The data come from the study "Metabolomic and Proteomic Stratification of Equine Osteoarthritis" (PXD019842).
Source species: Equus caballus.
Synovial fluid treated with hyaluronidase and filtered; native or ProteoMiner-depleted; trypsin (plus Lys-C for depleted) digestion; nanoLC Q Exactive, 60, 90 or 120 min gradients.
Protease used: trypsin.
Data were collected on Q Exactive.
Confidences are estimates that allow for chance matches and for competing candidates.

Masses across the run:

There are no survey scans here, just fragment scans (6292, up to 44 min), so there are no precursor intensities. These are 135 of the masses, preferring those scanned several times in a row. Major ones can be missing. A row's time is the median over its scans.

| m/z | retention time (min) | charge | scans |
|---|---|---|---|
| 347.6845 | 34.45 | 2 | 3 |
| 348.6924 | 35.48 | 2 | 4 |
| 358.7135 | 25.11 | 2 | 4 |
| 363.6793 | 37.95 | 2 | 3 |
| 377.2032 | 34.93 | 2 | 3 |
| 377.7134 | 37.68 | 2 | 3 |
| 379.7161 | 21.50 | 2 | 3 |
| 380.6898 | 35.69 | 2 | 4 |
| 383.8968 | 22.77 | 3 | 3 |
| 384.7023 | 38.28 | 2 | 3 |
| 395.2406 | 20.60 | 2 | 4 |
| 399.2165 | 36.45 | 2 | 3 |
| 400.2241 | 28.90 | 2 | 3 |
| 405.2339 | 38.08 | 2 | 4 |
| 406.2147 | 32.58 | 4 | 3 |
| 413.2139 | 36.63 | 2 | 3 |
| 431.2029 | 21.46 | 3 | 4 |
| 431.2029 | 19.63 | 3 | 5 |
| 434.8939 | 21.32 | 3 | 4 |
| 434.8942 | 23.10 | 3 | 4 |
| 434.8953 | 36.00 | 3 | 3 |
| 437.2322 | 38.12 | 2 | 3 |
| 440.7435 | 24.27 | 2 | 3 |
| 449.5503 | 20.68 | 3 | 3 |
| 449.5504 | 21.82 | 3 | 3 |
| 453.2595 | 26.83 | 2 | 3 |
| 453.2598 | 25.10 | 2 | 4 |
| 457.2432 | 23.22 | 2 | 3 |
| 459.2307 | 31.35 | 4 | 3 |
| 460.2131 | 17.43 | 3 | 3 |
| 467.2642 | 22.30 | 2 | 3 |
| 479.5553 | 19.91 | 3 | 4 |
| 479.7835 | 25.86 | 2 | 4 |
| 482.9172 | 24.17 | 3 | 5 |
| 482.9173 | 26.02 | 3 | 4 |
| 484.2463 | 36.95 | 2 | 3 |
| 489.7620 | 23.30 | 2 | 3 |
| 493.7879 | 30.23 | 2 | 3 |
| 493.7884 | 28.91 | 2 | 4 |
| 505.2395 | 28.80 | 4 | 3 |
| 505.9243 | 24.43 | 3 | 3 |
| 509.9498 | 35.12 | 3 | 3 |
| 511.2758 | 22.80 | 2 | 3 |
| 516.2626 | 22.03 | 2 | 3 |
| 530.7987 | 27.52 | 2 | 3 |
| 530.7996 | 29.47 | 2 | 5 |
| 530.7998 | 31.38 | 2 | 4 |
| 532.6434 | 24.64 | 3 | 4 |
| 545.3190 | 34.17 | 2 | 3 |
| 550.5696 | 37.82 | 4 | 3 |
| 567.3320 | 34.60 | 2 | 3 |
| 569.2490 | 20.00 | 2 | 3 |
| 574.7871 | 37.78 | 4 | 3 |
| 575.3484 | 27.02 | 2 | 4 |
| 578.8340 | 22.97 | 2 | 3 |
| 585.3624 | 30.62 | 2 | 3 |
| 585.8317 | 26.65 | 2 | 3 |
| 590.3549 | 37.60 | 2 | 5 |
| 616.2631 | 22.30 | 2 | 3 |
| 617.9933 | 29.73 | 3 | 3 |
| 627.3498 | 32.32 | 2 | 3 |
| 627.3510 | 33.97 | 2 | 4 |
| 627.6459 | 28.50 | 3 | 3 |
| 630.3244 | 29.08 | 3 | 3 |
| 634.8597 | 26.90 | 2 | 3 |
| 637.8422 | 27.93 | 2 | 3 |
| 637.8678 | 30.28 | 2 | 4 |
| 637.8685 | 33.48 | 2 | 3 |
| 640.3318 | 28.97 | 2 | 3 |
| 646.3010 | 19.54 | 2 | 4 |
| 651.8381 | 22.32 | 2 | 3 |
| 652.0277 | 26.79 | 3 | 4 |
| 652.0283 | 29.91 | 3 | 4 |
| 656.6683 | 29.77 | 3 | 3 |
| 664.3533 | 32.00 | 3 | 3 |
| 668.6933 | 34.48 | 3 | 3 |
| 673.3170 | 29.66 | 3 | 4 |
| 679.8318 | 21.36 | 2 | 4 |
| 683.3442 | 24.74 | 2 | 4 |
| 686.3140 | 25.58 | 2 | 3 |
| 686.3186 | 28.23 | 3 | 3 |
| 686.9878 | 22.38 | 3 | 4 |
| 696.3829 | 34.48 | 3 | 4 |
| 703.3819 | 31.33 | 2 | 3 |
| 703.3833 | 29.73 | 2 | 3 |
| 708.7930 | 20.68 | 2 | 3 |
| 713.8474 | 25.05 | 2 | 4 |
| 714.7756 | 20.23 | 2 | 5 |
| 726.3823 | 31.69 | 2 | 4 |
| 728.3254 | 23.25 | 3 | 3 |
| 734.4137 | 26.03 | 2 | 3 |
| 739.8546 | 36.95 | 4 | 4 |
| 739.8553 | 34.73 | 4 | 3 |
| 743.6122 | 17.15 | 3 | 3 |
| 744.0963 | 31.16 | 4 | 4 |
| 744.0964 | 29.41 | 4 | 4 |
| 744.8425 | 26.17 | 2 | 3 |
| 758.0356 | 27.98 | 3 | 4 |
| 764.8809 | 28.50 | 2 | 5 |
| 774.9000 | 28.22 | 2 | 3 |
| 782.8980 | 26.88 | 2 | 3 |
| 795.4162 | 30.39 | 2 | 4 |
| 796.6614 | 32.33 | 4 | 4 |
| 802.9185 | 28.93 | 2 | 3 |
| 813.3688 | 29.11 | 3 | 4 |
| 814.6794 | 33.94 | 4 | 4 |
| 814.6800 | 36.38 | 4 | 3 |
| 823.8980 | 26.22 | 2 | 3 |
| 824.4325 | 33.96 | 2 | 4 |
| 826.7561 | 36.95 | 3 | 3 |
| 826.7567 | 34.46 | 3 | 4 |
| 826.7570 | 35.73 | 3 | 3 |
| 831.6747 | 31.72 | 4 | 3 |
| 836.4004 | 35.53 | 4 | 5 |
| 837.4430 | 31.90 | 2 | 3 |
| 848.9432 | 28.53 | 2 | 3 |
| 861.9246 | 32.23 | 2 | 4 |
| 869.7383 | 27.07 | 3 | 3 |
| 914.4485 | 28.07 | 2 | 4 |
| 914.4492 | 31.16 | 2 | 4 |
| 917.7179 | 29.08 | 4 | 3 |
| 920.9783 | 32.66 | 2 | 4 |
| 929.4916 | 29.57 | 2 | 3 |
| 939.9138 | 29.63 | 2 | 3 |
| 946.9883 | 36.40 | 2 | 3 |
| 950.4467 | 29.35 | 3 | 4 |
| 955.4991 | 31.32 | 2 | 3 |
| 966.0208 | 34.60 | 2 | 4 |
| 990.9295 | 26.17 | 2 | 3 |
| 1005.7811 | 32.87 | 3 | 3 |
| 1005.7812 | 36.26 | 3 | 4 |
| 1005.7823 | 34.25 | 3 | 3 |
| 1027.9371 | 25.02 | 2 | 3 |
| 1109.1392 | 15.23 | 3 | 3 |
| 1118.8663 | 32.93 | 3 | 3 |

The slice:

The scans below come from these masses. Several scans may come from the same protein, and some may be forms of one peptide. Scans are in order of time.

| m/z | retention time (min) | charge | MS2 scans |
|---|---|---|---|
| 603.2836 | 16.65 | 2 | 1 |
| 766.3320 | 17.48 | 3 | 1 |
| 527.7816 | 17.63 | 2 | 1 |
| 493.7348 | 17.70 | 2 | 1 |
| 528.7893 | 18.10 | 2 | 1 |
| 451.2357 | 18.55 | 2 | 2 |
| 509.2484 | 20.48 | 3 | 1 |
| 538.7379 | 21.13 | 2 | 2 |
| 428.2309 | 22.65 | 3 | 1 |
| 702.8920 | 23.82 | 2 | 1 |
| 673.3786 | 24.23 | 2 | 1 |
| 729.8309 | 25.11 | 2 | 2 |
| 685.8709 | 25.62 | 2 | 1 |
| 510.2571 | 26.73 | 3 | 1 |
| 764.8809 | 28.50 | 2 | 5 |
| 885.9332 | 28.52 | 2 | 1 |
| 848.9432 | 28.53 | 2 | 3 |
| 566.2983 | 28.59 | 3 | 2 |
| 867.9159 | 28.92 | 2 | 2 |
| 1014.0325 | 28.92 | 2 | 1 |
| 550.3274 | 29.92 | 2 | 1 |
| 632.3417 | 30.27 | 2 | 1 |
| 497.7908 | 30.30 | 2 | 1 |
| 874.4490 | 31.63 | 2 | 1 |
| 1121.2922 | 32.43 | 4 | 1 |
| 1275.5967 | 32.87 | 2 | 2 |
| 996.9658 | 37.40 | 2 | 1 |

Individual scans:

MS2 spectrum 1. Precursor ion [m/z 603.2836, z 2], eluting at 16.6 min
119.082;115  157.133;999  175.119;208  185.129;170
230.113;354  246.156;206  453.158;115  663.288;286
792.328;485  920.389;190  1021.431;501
Matched peaks: {"175.119": "y1", "246.156": "y2", "663.288": "y5", "792.328": "y6", "920.389": "y7", "1021.431": "y8", "185.129": "b2", "157.133": "a2", "230.113": "int. TQ"}
Plausible peptides:
  AITQEQC[+57.0215]EAR (confident, 99%)
From: Lysosomal alpha-glucosidase (GAA, F6W5W1)

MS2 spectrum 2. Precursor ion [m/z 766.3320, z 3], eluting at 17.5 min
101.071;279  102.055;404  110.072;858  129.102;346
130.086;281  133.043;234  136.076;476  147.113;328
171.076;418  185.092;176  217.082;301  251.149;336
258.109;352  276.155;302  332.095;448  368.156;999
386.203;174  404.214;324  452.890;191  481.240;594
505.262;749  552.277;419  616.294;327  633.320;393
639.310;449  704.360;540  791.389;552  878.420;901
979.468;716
Matched peaks: {"147.113": "y1", "276.155": "y2", "404.214": "y3", "505.262": "y4", "633.320": "y5", "704.360": "y6", "791.389": "y7", "878.420": "y8", "979.468": "y9", "368.156": "b3", "481.240": "b4", "552.277": "b5", "639.310": "b6", "129.102": "y1-H2O", "130.086": "y1-NH3", "386.203": "y3-H2O", "616.294": "y5-NH3", "217.082": "int. SE", "251.149": "int. HL", "258.109": "int. QE", "101.071": "imm. Q", "102.055": "imm. E", "110.072": "imm. H", "133.043": "imm. C(cam)"}
Plausible peptides:
  TEHLASC[+57.0215]SEDSTTSSAQTQEK (confident, 99%)
From: Thiol proteinase inhibitor (KNG1, A0A5F5PUE2)

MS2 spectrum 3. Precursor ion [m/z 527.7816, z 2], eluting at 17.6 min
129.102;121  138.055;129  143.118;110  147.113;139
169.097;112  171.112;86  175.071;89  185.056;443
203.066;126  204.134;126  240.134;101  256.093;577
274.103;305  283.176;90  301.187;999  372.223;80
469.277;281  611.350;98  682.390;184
Matched peaks: {"147.113": "y1", "204.134": "y2", "301.187": "y3", "372.223": "y4", "469.277": "y5", "611.350": "y7", "682.390": "y8", "203.066": "b2", "274.103": "b3", "129.102": "y1-H2O", "283.176": "y3-H2O", "185.056": "b2-H2O", "256.093": "b3-H2O", "175.071": "a2", "143.118": "int. AV-CO", "169.097": "int. AP", "171.112": "int. AV", "240.134": "int. AAP"}
Plausible peptides:
  DSAVAAAPAPGK (confident, 99%)
From: Rho GTPase-activating protein 17 (ARHGAP17, A0A3Q2HXB8)

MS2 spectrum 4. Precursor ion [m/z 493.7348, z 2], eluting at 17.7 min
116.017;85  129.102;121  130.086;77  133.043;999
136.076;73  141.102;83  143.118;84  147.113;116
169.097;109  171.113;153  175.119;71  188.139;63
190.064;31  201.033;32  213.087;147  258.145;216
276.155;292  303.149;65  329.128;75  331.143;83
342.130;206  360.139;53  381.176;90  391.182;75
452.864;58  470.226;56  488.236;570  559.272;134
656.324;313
Matched peaks: {"147.113": "y1", "276.155": "y2", "391.182": "y3", "488.236": "y4", "559.272": "y5", "656.324": "y6", "171.113": "b2", "331.143": "b3", "129.102": "y1-H2O", "130.086": "y1-NH3", "258.145": "y2-H2O", "470.226": "y4-H2O", "143.118": "a2", "303.149": "a3", "141.102": "int. PA-CO", "169.097": "int. PA", "213.087": "int. PD", "329.128": "int. C[+57.0215]PA", "342.130": "int. PDE", "381.176": "int. PAPD", "133.043": "imm. C(cam)"}
Plausible peptides:
  LGC[+57.0215]PAPDEK (confident, 99%)
From: Vitronectin (VTN, F6V881)

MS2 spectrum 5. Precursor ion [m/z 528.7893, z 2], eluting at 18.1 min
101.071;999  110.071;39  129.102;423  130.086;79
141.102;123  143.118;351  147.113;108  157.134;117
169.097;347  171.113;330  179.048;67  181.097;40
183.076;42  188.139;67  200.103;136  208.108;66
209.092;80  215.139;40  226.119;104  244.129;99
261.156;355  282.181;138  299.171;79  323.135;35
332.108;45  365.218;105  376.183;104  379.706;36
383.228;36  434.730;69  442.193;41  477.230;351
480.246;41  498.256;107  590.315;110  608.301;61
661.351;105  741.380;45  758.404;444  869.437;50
Matched peaks: {"147.113": "y1", "261.156": "y2", "376.183": "y3", "477.230": "y4", "590.315": "y5", "661.351": "y6", "758.404": "y7", "379.706": "y7++", "171.113": "b2", "299.171": "b3", "129.102": "y1-H2O", "130.086": "y1-NH3", "244.129": "y2-NH3", "741.380": "y7-NH3", "869.437": "y8-NH3", "434.730": "y8-H2O++", "143.118": "a2", "141.102": "int. PA-CO", "169.097": "int. PA", "200.103": "int. AQ", "215.139": "int. IT", "226.119": "int. QP", "282.181": "int. PAI", "383.228": "int. PAIT", "498.256": "int. PAITD", "101.071": "imm. Q"}
Plausible peptides:
  VAQPAITDNK (confident, 99%)
From: Filamin A (FLNA, F7BH02)

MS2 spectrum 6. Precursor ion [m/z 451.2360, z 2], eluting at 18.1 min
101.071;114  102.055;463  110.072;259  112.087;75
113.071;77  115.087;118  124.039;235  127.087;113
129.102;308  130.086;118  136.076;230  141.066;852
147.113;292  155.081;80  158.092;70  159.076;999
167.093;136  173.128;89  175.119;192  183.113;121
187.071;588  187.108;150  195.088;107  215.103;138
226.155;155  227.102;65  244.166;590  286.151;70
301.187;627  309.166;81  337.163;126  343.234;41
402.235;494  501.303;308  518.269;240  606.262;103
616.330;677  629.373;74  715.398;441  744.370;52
Matched peaks: {"147.113": "y1", "244.166": "y2", "301.187": "y3", "402.235": "y4", "501.303": "y5", "616.330": "y6", "715.398": "y7", "187.071": "b2", "129.102": "y1-H2O", "130.086": "y1-NH3", "226.155": "y2-H2O", "159.076": "a2", "127.087": "int. GP-CO", "155.081": "int. GP", "187.108": "int. VD-CO", "215.103": "int. VD", "102.055": "imm. E"}
Plausible peptides:
  GEVDVTGPK (confident, 99%)
From: AHNAK nucleoprotein (AHNAK, A0A3Q2HJF2)

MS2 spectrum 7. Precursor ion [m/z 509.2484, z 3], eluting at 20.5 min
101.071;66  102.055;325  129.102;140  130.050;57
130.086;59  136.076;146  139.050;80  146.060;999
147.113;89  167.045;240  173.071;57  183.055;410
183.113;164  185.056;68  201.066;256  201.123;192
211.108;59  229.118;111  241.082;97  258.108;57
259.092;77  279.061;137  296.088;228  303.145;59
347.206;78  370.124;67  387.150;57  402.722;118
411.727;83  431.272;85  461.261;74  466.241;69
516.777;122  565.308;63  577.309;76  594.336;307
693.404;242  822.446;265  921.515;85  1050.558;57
Matched peaks: {"147.113": "y1", "431.272": "y3", "594.336": "y4", "693.404": "y5", "347.206": "y5++", "822.446": "y6", "411.727": "y6++", "921.515": "y7", "461.261": "y7++", "1050.558": "y8", "129.102": "y1-H2O", "130.086": "y1-NH3", "577.309": "y4-NH3", "402.722": "y6-H2O++", "516.777": "y8-H2O++", "387.150": "int. QEE", "101.071": "imm. Q", "102.055": "imm. E", "136.076": "imm. Y"}
Plausible peptides:
  W[+31.9898]QEEVEVYRQK (probable, 85%)
From: Apolipoprotein A-I (APOA1, A0A9L0RR06)

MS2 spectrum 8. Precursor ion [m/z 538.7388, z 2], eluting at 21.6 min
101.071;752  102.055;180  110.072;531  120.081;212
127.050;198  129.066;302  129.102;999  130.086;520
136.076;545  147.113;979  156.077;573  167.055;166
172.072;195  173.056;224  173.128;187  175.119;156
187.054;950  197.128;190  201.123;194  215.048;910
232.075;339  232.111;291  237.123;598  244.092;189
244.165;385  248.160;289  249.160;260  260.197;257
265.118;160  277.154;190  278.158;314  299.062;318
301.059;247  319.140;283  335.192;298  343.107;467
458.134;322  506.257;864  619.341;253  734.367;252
Matched peaks: {"147.113": "y1", "248.160": "y2", "335.192": "y3", "506.257": "y5", "619.341": "y6", "734.367": "y7", "215.048": "b2", "343.107": "b3", "458.134": "b4", "129.102": "y1-H2O", "130.086": "y1-NH3", "187.054": "a2", "101.071": "imm. Q"}
Plausible peptides:
  C[+39.9949]AQDLGNSTK (likely, 75%)
From: Talin 1 (TLN1, A0A9L0T6A2), if the peptide is right

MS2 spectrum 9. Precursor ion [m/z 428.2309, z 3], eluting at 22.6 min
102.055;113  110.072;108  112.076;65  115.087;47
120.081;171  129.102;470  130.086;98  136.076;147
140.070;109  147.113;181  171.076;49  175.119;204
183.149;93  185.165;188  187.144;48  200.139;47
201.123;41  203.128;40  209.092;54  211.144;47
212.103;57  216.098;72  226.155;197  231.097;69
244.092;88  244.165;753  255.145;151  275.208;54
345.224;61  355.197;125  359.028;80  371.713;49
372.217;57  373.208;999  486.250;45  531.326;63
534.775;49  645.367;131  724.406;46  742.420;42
Matched peaks: {"175.119": "y1", "534.775": "y11++", "373.208": "b4", "255.145": "y2-NH3", "355.197": "b4-H2O", "187.144": "a2", "244.165": "a3", "216.098": "int. GSA"}
Plausible peptides:
  TLGTPTQPGSAPR (unlikely, 35%)
From: Nucleoporin NUP35 (NUP35, F6RC01), if the peptide is right

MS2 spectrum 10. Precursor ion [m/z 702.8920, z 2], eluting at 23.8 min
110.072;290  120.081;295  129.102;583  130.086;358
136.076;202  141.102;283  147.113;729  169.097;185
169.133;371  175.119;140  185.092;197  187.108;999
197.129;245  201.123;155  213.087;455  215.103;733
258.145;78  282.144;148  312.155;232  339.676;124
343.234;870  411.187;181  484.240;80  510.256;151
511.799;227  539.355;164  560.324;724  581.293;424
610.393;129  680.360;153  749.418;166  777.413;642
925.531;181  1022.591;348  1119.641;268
Matched peaks: {"147.113": "y1", "343.234": "y3", "539.355": "y5", "610.393": "y6", "925.531": "y9", "1022.591": "y10", "511.799": "y10++", "1119.641": "y11", "560.324": "y11++", "215.103": "b2", "129.102": "y1-H2O", "130.086": "y1-NH3", "187.108": "a2", "258.145": "a3", "141.102": "int. AP-CO", "169.097": "int. AP", "169.133": "int. PV-CO", "185.092": "int. PS", "197.129": "int. PV", "282.144": "int. PPS", "411.187": "int. PPSE", "484.240": "int. PSEVA", "510.256": "int. PPSEV", "581.293": "int. PPSEVA"}
Plausible peptides:
  DVAPPSEVAPVPVK (confident, 99%)
From: Microtubule-associated protein (MAP4, A0A3Q2LJQ0)

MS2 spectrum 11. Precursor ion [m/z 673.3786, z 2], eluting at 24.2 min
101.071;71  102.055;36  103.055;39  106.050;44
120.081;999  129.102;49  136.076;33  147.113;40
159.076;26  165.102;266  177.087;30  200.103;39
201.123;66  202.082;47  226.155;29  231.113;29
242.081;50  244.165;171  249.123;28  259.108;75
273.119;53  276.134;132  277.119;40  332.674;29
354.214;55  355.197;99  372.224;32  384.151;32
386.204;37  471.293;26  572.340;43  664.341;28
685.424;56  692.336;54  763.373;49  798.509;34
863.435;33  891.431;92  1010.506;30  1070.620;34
Matched peaks: {"147.113": "y1", "244.165": "y2", "372.224": "y3", "471.293": "y4", "572.340": "y5", "685.424": "y6", "798.509": "y7", "1070.620": "y10", "276.134": "b2", "129.102": "y1-H2O", "226.155": "y2-H2O", "354.214": "y3-H2O", "355.197": "y3-NH3", "259.108": "b2-NH3", "159.076": "int. SA", "201.123": "int. TV", "202.082": "int. NS", "273.119": "int. NSA", "386.204": "int. NSAI", "101.071": "imm. Q", "120.081": "imm. F"}
Plausible peptides:
  FQNSAILTVQPK (confident, 99%)
From: Complement C5 (C5, A0A9L0RMF3)

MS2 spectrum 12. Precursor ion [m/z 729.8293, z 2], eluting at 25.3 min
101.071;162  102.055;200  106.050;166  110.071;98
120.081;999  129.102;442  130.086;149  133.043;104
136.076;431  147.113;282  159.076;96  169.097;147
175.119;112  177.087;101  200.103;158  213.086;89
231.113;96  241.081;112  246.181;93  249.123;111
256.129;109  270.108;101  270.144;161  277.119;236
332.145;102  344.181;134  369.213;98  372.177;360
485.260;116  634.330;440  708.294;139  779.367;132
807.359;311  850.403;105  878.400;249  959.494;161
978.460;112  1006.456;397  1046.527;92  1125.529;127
Matched peaks: no assignments
Plausible peptides: no confident match

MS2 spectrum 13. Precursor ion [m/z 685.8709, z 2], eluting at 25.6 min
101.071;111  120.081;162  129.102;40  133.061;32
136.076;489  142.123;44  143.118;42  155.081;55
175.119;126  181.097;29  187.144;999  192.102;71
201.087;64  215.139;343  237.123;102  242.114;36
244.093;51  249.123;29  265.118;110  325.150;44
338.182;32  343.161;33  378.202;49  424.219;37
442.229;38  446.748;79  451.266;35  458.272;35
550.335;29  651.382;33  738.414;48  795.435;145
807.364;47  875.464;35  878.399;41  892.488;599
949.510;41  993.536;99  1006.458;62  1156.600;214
Matched peaks: {"175.119": "y1", "338.182": "y2", "451.266": "y3", "550.335": "y4", "651.382": "y5", "738.414": "y6", "795.435": "y7", "892.488": "y8", "446.748": "y8++", "993.536": "y9", "1156.600": "y10", "215.139": "b2", "378.202": "b3", "875.464": "y8-NH3", "187.144": "a2", "155.081": "int. PG", "237.123": "int. YT-CO", "242.114": "int. PGS", "265.118": "int. YT", "343.161": "int. TPGS", "442.229": "int. PGSTV", "136.076": "imm. Y"}
Plausible peptides:
  TIYTPGSTVLYR (confident, 99%)
From: Complement C3 (C3, A0A9L0RG95)

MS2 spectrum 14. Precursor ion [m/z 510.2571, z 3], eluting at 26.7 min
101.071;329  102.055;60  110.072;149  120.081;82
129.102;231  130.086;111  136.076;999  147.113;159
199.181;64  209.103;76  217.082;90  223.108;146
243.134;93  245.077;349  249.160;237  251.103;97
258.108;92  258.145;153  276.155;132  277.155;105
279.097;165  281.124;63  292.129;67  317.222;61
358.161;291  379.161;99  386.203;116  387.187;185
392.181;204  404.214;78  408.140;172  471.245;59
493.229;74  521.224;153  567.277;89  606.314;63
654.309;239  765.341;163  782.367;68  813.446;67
Matched peaks: {"147.113": "y1", "276.155": "y2", "404.214": "y3", "567.277": "y4", "654.309": "y5", "782.367": "y6", "277.155": "b2", "392.181": "b3", "521.224": "b4", "129.102": "y1-H2O", "130.086": "y1-NH3", "258.145": "y2-H2O", "386.203": "y3-H2O", "387.187": "y3-NH3", "765.341": "y6-NH3", "249.160": "a2", "493.229": "a4", "217.082": "int. DE-CO", "223.108": "int. SY-CO", "243.134": "int. EL", "245.077": "int. DE", "251.103": "int. SY", "258.108": "int. QE", "279.097": "int. YD", "292.129": "int. YQ", "358.161": "int. DEL", "379.161": "int. QSY", "408.140": "int. YDE", "471.245": "int. DELL", "101.071": "imm. Q", "102.055": "imm. E", "136.076": "imm. Y"}
Plausible peptides:
  LYDELLQSYQEK (confident, 99%)
From: Clusterin (CLU, Q29482)

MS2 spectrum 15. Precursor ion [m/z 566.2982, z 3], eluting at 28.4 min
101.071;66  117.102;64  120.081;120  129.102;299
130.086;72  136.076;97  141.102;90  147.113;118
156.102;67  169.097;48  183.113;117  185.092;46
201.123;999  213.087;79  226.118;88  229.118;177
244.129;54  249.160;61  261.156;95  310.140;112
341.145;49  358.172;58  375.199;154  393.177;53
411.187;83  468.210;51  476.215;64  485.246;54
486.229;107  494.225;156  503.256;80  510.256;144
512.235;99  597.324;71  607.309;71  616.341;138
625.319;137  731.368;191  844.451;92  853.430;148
Matched peaks: {"147.113": "y1", "261.156": "y2", "375.199": "y3", "503.256": "y4", "616.341": "y5", "731.368": "y6", "844.451": "y7", "229.118": "b2", "853.430": "b8", "129.102": "y1-H2O", "130.086": "y1-NH3", "244.129": "y2-NH3", "358.172": "y3-NH3", "485.246": "y4-H2O", "486.229": "y4-NH3", "201.123": "a2", "185.092": "int. PD-CO", "213.087": "int. PD", "310.140": "int. PPD", "411.187": "int. PPDT", "512.235": "int. PPDTT", "625.319": "int. PPDTTL", "101.071": "imm. Q"}
Plausible peptides:
  DLPPDTTLLDLQNNK (confident, 99%)
From: Decorin (DCN, O46542)

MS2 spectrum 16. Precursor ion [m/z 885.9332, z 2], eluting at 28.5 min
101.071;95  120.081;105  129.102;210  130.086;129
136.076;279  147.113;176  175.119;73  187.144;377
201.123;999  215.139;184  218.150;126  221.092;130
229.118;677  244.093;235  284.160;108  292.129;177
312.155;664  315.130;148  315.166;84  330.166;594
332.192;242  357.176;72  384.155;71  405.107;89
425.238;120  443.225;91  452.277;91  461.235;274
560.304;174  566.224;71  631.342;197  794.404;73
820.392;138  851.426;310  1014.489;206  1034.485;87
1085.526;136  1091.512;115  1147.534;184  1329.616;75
Matched peaks: {"147.113": "y1", "218.150": "y2", "332.192": "y3", "461.235": "y4", "560.304": "y5", "631.342": "y6", "794.404": "y7", "851.426": "y8", "1014.489": "y9", "1085.526": "y10", "229.118": "b2", "330.166": "b3", "129.102": "y1-H2O", "130.086": "y1-NH3", "315.166": "y3-NH3", "443.225": "y4-H2O", "312.155": "b3-H2O", "425.238": "b4-H2O", "201.123": "a2", "187.144": "int. LT-CO", "215.139": "int. LT", "221.092": "int. YG", "244.093": "int. DQ", "292.129": "int. AYG", "315.130": "int. DQA", "357.176": "int. LDQ", "384.155": "int. YGY", "101.071": "imm. Q", "136.076": "imm. Y"}
Plausible peptides:
  DLTLDQAYGYAVENAK (confident, 99%)
From: Tryptophan--tRNA ligase, cytoplasmic (WARS1, A0A9L0R368)

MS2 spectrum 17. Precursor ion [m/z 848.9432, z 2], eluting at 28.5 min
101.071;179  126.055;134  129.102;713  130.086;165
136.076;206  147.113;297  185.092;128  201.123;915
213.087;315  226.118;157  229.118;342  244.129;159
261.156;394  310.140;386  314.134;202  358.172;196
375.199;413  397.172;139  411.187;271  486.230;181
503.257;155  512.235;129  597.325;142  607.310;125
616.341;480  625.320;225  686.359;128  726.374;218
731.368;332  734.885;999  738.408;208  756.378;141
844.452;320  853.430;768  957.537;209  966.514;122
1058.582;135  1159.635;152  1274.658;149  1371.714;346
Same neutral mass as scan 15, at another charge and at about the same time. Shared peaks include scan 15's b8, y1, y2, y3, y4, y5, y6 and y7.
Matched peaks: {"147.113": "y1", "261.156": "y2", "375.199": "y3", "503.257": "y4", "616.341": "y5", "731.368": "y6", "844.452": "y7", "957.537": "y8", "1058.582": "y9", "1159.635": "y10", "1274.658": "y11", "1371.714": "y12", "686.359": "y12++", "734.885": "y13++", "229.118": "b2", "853.430": "b8", "966.514": "b9", "129.102": "y1-H2O", "130.086": "y1-NH3", "244.129": "y2-NH3", "358.172": "y3-NH3", "486.230": "y4-NH3", "726.374": "y13-NH3++", "201.123": "a2", "185.092": "int. PD-CO", "213.087": "int. PD", "310.140": "int. PPD", "314.134": "int. PDT", "411.187": "int. PPDT", "512.235": "int. PPDTT", "625.320": "int. PPDTTL", "101.071": "imm. Q"}
Plausible peptides:
  DLPPDTTLLDLQNNK (confident, 99%)
From: Decorin (DCN, O46542)

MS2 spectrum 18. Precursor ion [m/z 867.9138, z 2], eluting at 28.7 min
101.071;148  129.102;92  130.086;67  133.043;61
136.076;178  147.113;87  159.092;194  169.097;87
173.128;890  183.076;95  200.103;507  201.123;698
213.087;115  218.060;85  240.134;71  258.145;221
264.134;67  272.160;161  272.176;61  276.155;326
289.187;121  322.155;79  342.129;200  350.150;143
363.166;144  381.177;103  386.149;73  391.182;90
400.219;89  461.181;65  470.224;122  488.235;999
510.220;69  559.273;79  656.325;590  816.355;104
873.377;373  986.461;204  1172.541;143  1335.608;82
Against scan 4, the neutral mass is about 748.36 Da heavier. The peaks in common include that scan's y1, y2, y3, y4, y5 and y6.
Matched peaks: {"147.113": "y1", "276.155": "y2", "391.182": "y3", "488.235": "y4", "559.273": "y5", "656.325": "y6", "816.355": "y7", "873.377": "y8", "986.461": "y9", "1172.541": "y10", "1335.608": "y11", "201.123": "b2", "272.160": "b3", "400.219": "b4", "129.102": "y1-H2O", "130.086": "y1-NH3", "258.145": "y2-H2O", "470.224": "y4-H2O", "173.128": "a2", "169.097": "int. PA", "200.103": "int. AQ", "213.087": "int. PD", "218.060": "int. GC[+57.0215]", "322.155": "int. YW-CO", "342.129": "int. PDE", "350.150": "int. YW", "363.166": "int. AQY", "381.177": "int. PAPD", "386.149": "int. GC[+57.0215]PA", "510.220": "int. PAPDE", "101.071": "imm. Q", "133.043": "imm. C(cam)", "136.076": "imm. Y", "159.092": "imm. W"}
Plausible peptides:
  SIAQYWLGC[+57.0215]PAPDEK (confident, 99%)
From: Vitronectin (VTN, F6V881)

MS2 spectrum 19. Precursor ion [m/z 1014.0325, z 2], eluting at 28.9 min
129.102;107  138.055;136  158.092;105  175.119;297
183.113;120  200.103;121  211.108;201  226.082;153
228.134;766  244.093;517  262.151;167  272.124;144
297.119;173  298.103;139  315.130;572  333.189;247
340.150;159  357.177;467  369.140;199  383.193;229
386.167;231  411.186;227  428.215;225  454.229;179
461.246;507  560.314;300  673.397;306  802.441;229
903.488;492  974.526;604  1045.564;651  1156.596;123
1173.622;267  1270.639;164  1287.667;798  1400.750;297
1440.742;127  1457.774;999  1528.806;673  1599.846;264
Matched peaks: {"175.119": "y1", "262.151": "y2", "333.189": "y3", "461.246": "y4", "560.314": "y5", "673.397": "y6", "802.441": "y7", "903.488": "y8", "974.526": "y9", "1045.564": "y10", "1173.622": "y11", "1287.667": "y12", "1400.750": "y13", "1457.774": "y14", "1528.806": "y15", "1599.846": "y16", "228.134": "b2", "357.177": "b3", "428.215": "b4", "158.092": "y1-NH3", "1156.596": "y11-NH3", "1270.639": "y12-NH3", "1440.742": "y14-NH3", "211.108": "b2-NH3", "340.150": "b3-NH3", "411.186": "b4-NH3", "200.103": "int. QA", "226.082": "int. NE-H2O", "244.093": "int. NE", "272.124": "int. EAA", "297.119": "int. NEA-H2O", "315.130": "int. NEA", "386.167": "int. NEAA"}
Plausible peptides:
  LNEAAAGLNQAATELVQASR (confident, 99%)
From: Talin 1 (TLN1, A0A9L0T6A2)

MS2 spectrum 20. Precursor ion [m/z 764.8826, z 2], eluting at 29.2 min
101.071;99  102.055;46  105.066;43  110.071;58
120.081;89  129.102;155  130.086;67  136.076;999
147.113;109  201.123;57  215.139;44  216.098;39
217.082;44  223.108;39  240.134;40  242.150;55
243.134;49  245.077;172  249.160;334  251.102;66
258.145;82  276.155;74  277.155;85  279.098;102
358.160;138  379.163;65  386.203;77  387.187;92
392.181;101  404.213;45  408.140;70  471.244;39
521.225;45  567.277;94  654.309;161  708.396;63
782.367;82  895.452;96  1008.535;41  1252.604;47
The same neutral mass as scan 14, in a different charge state, but 2 min later. Recurring here: that scan's b3, b4, y1, y2, y3, y4, y5 and y6.
Matched peaks: {"147.113": "y1", "276.155": "y2", "404.213": "y3", "567.277": "y4", "654.309": "y5", "782.367": "y6", "895.452": "y7", "1008.535": "y8", "1252.604": "y10", "277.155": "b2", "392.181": "b3", "521.225": "b4", "129.102": "y1-H2O", "130.086": "y1-NH3", "258.145": "y2-H2O", "386.203": "y3-H2O", "387.187": "y3-NH3", "249.160": "a2", "215.139": "int. EL-CO", "216.098": "int. QS", "217.082": "int. DE-CO", "223.108": "int. SY-CO", "242.150": "int. LQ", "243.134": "int. EL", "245.077": "int. DE", "251.102": "int. SY", "279.098": "int. YD", "358.160": "int. DEL", "379.163": "int. QSY", "408.140": "int. YDE", "471.244": "int. DELL", "101.071": "imm. Q", "102.055": "imm. E", "136.076": "imm. Y"}
Plausible peptides:
  LYDELLQSYQEK (confident, 99%)
From: Clusterin (CLU, Q29482)

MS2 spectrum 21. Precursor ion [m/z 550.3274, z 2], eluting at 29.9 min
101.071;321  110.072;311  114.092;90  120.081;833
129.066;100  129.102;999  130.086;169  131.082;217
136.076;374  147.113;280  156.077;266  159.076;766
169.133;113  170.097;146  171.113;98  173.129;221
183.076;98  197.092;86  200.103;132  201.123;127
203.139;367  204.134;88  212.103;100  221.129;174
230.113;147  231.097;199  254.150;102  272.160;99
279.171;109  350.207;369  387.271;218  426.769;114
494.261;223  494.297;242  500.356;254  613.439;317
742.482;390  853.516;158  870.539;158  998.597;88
Matched peaks: {"387.271": "y3", "500.356": "y4", "613.439": "y5", "742.482": "y6", "870.539": "y7", "998.597": "y9", "159.076": "b2", "230.113": "b3", "114.092": "y1-H2O", "853.516": "y7-NH3", "426.769": "y7-H2O++", "212.103": "b3-H2O", "131.082": "a2", "101.071": "imm. Q"}
Plausible peptides:
  TGAQELLRVL (confident, 99%)
From: Gelsolin (GSN, Q28372)

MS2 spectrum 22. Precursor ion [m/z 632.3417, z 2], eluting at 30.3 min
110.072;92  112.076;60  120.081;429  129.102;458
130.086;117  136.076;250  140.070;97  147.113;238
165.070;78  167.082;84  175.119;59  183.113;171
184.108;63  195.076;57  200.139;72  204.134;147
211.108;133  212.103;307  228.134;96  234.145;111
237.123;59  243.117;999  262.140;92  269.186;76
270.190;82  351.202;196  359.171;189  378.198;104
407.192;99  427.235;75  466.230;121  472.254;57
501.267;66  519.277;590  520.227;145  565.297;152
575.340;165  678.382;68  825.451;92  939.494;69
Matched peaks: {"147.113": "y1", "204.134": "y2", "351.202": "y3", "466.230": "y4", "565.297": "y5", "678.382": "y6", "825.451": "y7", "939.494": "y8", "228.134": "b2", "129.102": "y1-H2O", "130.086": "y1-NH3", "211.108": "b2-NH3", "200.139": "a2", "359.171": "int. PNF", "472.254": "int. PNFL", "120.081": "imm. F"}
Plausible peptides:
  LNPNFLVDFGK (confident, 99%)
From: Methanethiol oxidase (SELENBP1, F7CI32)

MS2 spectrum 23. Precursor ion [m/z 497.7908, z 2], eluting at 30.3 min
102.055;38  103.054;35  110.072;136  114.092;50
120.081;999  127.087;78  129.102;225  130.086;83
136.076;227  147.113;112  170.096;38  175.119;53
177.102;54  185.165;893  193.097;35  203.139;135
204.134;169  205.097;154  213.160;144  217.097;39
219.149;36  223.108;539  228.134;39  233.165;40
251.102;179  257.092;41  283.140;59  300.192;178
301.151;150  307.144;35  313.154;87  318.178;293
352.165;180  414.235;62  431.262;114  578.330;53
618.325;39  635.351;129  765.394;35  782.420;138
Matched peaks: {"147.113": "y1", "204.134": "y2", "318.178": "y3", "431.262": "y4", "578.330": "y5", "635.351": "y6", "782.420": "y7", "213.160": "b2", "129.102": "y1-H2O", "130.086": "y1-NH3", "301.151": "y3-NH3", "414.235": "y4-NH3", "618.325": "y6-NH3", "765.394": "y7-NH3", "185.165": "a2", "177.102": "int. FG-CO", "205.097": "int. FG", "228.134": "int. LN", "352.165": "int. FGF", "120.081": "imm. F"}
Plausible peptides:
  LVFGFLNGK (confident, 99%)
From: Purine nucleoside phosphorylase (LOC100072592, F7AZD1)

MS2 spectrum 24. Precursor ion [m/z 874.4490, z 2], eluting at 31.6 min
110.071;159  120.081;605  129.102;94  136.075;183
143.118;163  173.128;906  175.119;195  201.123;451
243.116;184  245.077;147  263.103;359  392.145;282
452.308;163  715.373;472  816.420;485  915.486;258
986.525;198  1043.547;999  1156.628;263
Matched peaks: {"175.119": "y1", "715.373": "y6", "816.420": "y7", "915.486": "y8", "986.525": "y9", "1043.547": "y10", "1156.628": "y11", "201.123": "b2", "173.128": "a2", "245.077": "int. DE", "263.103": "int. FD", "392.145": "int. FDE", "120.081": "imm. F"}
Plausible peptides:
  SIFDELGAVTPENLSR (confident, 99%)
From: Antiviral innate immune response receptor RIG-I (RIGI, A0A9L0TQS8)

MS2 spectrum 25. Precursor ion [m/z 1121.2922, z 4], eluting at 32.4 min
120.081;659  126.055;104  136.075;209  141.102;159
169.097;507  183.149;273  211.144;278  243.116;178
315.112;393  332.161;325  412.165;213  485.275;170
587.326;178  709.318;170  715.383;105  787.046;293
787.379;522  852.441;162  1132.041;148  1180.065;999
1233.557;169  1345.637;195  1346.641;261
Matched peaks: {"587.326": "y5", "715.383": "y6", "852.441": "y7", "1180.065": "y20++", "787.046": "y20+++", "1345.637": "y23++", "315.112": "b3", "412.165": "b4", "1233.557": "b12", "141.102": "int. PA-CO", "169.097": "int. PA", "183.149": "int. PI-CO", "211.144": "int. PI", "332.161": "int. PAY", "120.081": "imm. F", "136.075": "imm. Y", "787.379": "y20+++ isotope"}
Plausible peptides:
  C[+57.0215]GPPPPIDNGDITTFPLPAYPPGSTVEYQC[+57.0215]QFLHQLQGNR (possible, 60%)
From: Complement factor H (CFH, F7E3H8), if the peptide is right

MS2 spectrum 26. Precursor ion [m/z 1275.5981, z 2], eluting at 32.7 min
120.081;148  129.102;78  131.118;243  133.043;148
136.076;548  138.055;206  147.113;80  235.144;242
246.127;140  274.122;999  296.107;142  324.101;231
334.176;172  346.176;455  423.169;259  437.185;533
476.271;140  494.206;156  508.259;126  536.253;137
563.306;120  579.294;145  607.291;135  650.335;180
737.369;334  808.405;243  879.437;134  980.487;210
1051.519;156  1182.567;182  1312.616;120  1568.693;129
Matched peaks: {"147.113": "y1", "476.271": "y4", "563.306": "y5", "650.335": "y6", "737.369": "y7", "808.405": "y8", "879.437": "y9", "980.487": "y10", "1051.519": "y11", "1182.567": "y12", "1568.693": "y15", "274.122": "b2", "437.185": "b3", "536.253": "b4", "607.291": "b5", "129.102": "y1-H2O", "246.127": "a2", "508.259": "a4", "579.294": "a5", "296.107": "int. C[+57.0215]Y-CO", "324.101": "int. C[+57.0215]Y", "334.176": "int. YVA", "423.169": "int. C[+57.0215]YV", "494.206": "int. C[+57.0215]YVA", "120.081": "imm. F", "133.043": "imm. C(cam)", "136.076": "imm. Y"}
Plausible peptides:
  LC[+57.0215]YVALDFEQEMATAASSSSLEK (confident, 99%)
From: Actin, cytoplasmic 1 (ACTB, P60708)

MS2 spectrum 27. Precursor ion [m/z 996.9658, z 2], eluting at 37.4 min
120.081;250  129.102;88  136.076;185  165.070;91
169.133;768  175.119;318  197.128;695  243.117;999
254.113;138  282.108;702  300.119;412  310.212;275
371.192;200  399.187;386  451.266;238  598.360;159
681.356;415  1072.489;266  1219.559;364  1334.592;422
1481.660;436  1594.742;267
Matched peaks: {"175.119": "y1", "451.266": "y3", "681.356": "y5", "1072.489": "y8", "1219.559": "y9", "1334.592": "y10", "1481.660": "y11", "1594.742": "y12", "300.119": "b3", "399.187": "b4", "282.108": "b3-H2O", "371.192": "a4", "169.133": "int. PV-CO", "197.128": "int. PV", "310.212": "int. PVL", "120.081": "imm. F", "136.076": "imm. Y"}
Plausible peptides:
  DSPVLFDFFEDTELYR (confident, 99%)
From: Histidine-rich glycoprotein (hrg, A0A915VF08)

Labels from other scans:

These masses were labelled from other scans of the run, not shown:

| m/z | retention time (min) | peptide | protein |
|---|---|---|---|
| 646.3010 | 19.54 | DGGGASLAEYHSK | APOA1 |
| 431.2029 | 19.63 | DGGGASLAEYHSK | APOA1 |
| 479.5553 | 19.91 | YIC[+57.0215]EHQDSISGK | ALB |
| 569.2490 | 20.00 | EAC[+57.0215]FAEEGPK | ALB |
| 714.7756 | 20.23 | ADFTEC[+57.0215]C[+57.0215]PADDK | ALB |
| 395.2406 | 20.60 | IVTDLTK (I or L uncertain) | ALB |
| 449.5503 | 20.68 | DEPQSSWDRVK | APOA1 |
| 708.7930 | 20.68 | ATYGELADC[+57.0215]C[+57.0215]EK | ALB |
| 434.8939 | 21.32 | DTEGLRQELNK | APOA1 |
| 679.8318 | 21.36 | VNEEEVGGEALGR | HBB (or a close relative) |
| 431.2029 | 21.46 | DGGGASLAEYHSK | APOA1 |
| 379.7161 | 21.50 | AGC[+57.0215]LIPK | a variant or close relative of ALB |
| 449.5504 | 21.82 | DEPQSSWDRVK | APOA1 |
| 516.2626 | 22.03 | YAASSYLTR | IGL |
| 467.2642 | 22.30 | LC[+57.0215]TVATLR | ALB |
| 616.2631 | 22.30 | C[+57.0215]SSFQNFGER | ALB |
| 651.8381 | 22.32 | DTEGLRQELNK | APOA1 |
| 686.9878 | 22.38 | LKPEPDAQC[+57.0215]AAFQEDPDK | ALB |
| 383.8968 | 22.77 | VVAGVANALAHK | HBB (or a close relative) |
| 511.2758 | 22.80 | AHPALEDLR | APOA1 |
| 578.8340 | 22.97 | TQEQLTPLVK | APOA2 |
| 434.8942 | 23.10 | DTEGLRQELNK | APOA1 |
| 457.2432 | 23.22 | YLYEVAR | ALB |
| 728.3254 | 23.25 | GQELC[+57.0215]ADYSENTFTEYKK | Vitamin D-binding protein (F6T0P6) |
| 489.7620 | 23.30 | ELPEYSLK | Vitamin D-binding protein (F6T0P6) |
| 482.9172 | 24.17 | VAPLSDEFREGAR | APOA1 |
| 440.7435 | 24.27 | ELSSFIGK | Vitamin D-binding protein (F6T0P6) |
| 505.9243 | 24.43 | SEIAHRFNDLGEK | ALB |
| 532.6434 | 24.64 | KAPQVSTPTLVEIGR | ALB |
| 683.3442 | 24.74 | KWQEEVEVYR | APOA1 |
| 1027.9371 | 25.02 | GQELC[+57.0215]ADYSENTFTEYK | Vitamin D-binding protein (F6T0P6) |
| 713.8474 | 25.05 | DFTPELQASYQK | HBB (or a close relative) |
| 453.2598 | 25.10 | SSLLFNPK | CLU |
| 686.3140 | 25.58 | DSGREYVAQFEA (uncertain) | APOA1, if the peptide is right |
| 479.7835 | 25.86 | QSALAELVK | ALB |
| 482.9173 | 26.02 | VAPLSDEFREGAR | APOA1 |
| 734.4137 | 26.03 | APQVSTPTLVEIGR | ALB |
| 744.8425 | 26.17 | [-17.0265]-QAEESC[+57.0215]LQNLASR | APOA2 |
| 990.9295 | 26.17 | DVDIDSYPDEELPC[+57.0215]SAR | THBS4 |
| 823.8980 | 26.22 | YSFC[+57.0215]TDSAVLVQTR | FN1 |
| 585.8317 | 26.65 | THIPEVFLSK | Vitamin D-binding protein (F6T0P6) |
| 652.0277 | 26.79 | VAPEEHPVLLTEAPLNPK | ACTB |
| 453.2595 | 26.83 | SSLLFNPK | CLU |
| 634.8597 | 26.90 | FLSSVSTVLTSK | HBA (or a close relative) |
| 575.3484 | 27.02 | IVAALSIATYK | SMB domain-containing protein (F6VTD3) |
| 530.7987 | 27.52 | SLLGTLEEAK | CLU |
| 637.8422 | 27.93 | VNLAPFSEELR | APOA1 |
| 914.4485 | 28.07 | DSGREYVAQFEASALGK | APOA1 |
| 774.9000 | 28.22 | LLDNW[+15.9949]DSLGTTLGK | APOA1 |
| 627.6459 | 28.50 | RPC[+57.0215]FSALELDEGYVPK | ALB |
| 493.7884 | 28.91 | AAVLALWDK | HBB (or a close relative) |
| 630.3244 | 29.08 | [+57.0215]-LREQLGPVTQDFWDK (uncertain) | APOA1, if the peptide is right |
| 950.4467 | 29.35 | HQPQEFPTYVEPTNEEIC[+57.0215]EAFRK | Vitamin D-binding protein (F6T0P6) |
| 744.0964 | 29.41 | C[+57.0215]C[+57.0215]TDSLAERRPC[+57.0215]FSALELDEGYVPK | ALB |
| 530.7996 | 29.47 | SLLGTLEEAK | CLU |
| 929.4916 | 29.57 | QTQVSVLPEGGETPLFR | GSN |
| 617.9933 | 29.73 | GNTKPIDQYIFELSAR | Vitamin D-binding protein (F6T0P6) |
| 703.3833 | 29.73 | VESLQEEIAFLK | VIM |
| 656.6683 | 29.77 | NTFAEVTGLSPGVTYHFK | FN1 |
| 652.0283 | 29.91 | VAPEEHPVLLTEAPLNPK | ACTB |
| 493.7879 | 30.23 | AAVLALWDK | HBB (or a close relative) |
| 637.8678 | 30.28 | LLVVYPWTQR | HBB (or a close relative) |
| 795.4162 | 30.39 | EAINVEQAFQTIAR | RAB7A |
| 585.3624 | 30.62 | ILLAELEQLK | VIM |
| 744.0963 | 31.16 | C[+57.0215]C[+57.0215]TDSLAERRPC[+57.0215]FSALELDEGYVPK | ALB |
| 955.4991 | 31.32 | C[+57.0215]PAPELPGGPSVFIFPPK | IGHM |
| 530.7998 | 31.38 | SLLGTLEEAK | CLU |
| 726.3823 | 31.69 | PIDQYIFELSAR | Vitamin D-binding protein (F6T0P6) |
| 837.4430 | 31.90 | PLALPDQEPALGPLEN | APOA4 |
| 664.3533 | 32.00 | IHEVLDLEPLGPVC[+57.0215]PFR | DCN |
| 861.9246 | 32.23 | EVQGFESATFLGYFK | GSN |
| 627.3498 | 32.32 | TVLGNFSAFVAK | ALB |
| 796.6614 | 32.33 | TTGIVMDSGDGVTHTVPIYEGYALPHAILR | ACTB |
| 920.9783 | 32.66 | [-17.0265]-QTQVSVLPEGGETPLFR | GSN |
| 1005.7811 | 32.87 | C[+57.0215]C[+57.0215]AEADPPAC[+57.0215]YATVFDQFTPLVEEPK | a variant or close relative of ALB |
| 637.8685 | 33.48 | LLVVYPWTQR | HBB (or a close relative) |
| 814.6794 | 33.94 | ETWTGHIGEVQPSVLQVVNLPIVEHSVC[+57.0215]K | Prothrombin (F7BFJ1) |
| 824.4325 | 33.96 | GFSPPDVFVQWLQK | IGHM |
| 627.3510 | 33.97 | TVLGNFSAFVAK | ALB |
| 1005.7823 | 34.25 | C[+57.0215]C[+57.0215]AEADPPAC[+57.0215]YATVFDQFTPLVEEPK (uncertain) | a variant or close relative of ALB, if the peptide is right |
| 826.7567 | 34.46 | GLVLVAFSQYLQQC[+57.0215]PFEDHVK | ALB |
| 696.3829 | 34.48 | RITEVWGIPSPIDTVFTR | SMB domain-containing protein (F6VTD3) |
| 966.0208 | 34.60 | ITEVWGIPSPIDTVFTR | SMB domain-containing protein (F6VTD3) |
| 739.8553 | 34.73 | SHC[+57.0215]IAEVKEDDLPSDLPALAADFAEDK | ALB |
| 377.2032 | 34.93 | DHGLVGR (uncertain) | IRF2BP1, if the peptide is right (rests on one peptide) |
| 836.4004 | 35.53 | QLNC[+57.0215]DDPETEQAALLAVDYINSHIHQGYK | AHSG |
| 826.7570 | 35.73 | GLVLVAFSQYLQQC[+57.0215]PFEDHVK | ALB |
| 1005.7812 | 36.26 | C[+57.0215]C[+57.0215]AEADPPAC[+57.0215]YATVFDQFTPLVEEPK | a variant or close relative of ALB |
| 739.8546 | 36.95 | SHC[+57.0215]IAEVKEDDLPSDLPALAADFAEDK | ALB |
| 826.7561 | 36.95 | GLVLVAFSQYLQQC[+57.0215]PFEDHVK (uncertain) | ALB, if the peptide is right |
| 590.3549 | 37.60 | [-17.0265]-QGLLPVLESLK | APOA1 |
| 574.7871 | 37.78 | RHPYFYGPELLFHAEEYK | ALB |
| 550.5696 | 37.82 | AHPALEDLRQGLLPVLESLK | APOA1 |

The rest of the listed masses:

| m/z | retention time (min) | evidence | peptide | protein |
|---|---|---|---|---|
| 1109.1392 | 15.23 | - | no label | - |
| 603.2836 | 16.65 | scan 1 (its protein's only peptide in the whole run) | AITQEQC[+57.0215]EAR | GAA (rests on one peptide) |
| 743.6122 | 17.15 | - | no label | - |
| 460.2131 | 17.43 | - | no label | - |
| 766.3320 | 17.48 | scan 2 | TEHLASC[+57.0215]SEDSTTSSAQTQEK | KNG1 |
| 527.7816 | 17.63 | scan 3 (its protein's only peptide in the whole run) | DSAVAAAPAPGK | ARHGAP17 (rests on one peptide) |
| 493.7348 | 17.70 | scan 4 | LGC[+57.0215]PAPDEK | VTN |
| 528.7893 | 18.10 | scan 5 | VAQPAITDNK | FLNA |
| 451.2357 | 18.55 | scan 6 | GEVDVTGPK | AHNAK |
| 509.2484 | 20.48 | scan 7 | W[+31.9898]QEEVEVYRQK | APOA1 |
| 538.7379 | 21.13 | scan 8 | C[+39.9949]AQDLGNSTK (uncertain) | TLN1, if the peptide is right |
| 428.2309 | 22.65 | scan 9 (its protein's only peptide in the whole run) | TLGTPTQPGSAPR (only a guess) | NUP35, if the peptide is right (rests on one peptide) |
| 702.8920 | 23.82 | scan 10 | DVAPPSEVAPVPVK | MAP4 |
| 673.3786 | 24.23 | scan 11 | FQNSAILTVQPK | Complement C5 (A0A9L0RMF3) |
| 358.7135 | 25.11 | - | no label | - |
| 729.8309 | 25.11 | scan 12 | no label | - |
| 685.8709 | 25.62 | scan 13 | TIYTPGSTVLYR | Complement C3 (A0A9L0RG95) |
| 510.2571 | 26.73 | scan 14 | LYDELLQSYQEK | CLU |
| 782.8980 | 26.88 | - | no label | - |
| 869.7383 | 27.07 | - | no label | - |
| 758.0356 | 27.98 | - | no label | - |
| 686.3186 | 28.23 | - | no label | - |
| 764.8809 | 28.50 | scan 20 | LYDELLQSYQEK | CLU |
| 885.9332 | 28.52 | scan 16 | DLTLDQAYGYAVENAK | WARS1 |
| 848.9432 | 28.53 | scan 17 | DLPPDTTLLDLQNNK | DCN |
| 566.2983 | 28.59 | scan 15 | DLPPDTTLLDLQNNK | DCN |
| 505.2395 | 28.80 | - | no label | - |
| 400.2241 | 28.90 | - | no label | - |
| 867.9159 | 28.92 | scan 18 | SIAQYWLGC[+57.0215]PAPDEK | VTN |
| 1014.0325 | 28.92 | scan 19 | LNEAAAGLNQAATELVQASR | TLN1 |
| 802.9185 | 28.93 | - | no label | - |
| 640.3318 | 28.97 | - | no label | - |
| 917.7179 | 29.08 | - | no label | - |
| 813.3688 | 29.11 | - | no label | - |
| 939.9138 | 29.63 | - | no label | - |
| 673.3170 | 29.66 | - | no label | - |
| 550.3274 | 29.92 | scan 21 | TGAQELLRVL | GSN |
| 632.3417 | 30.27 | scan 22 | LNPNFLVDFGK | SELENBP1 |
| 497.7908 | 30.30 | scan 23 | LVFGFLNGK | Purine nucleoside phosphorylase (F7AZD1) |
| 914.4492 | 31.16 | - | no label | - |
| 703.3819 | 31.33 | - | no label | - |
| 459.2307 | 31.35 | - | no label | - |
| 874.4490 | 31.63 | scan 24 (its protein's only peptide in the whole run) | SIFDELGAVTPENLSR | RIGI (rests on one peptide) |
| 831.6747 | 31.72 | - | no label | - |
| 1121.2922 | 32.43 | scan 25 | C[+57.0215]GPPPPIDNGDITTFPLPAYPPGSTVEYQC[+57.0215]QFLHQLQGNR (uncertain) | CFH, if the peptide is right |
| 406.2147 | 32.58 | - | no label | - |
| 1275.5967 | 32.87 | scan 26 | LC[+57.0215]YVALDFEQEMATAASSSSLEK | ACTB |
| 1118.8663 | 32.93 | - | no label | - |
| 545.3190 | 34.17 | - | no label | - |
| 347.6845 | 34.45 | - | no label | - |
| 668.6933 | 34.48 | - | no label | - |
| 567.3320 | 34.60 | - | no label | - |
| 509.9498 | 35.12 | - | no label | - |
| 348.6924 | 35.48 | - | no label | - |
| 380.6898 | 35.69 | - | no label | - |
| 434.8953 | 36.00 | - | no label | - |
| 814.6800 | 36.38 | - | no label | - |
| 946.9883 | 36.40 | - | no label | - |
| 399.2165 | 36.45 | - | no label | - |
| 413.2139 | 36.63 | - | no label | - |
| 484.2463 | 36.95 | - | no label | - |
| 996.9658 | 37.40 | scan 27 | DSPVLFDFFEDTELYR | hrg |
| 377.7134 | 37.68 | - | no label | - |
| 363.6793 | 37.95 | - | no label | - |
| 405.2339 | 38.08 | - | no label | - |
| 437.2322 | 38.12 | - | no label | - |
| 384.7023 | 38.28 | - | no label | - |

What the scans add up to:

- Scans 4 and 18: 2 peptides of Vitronectin (VTN, F6V881). These scans cover residues 471-485 of its 485 residues.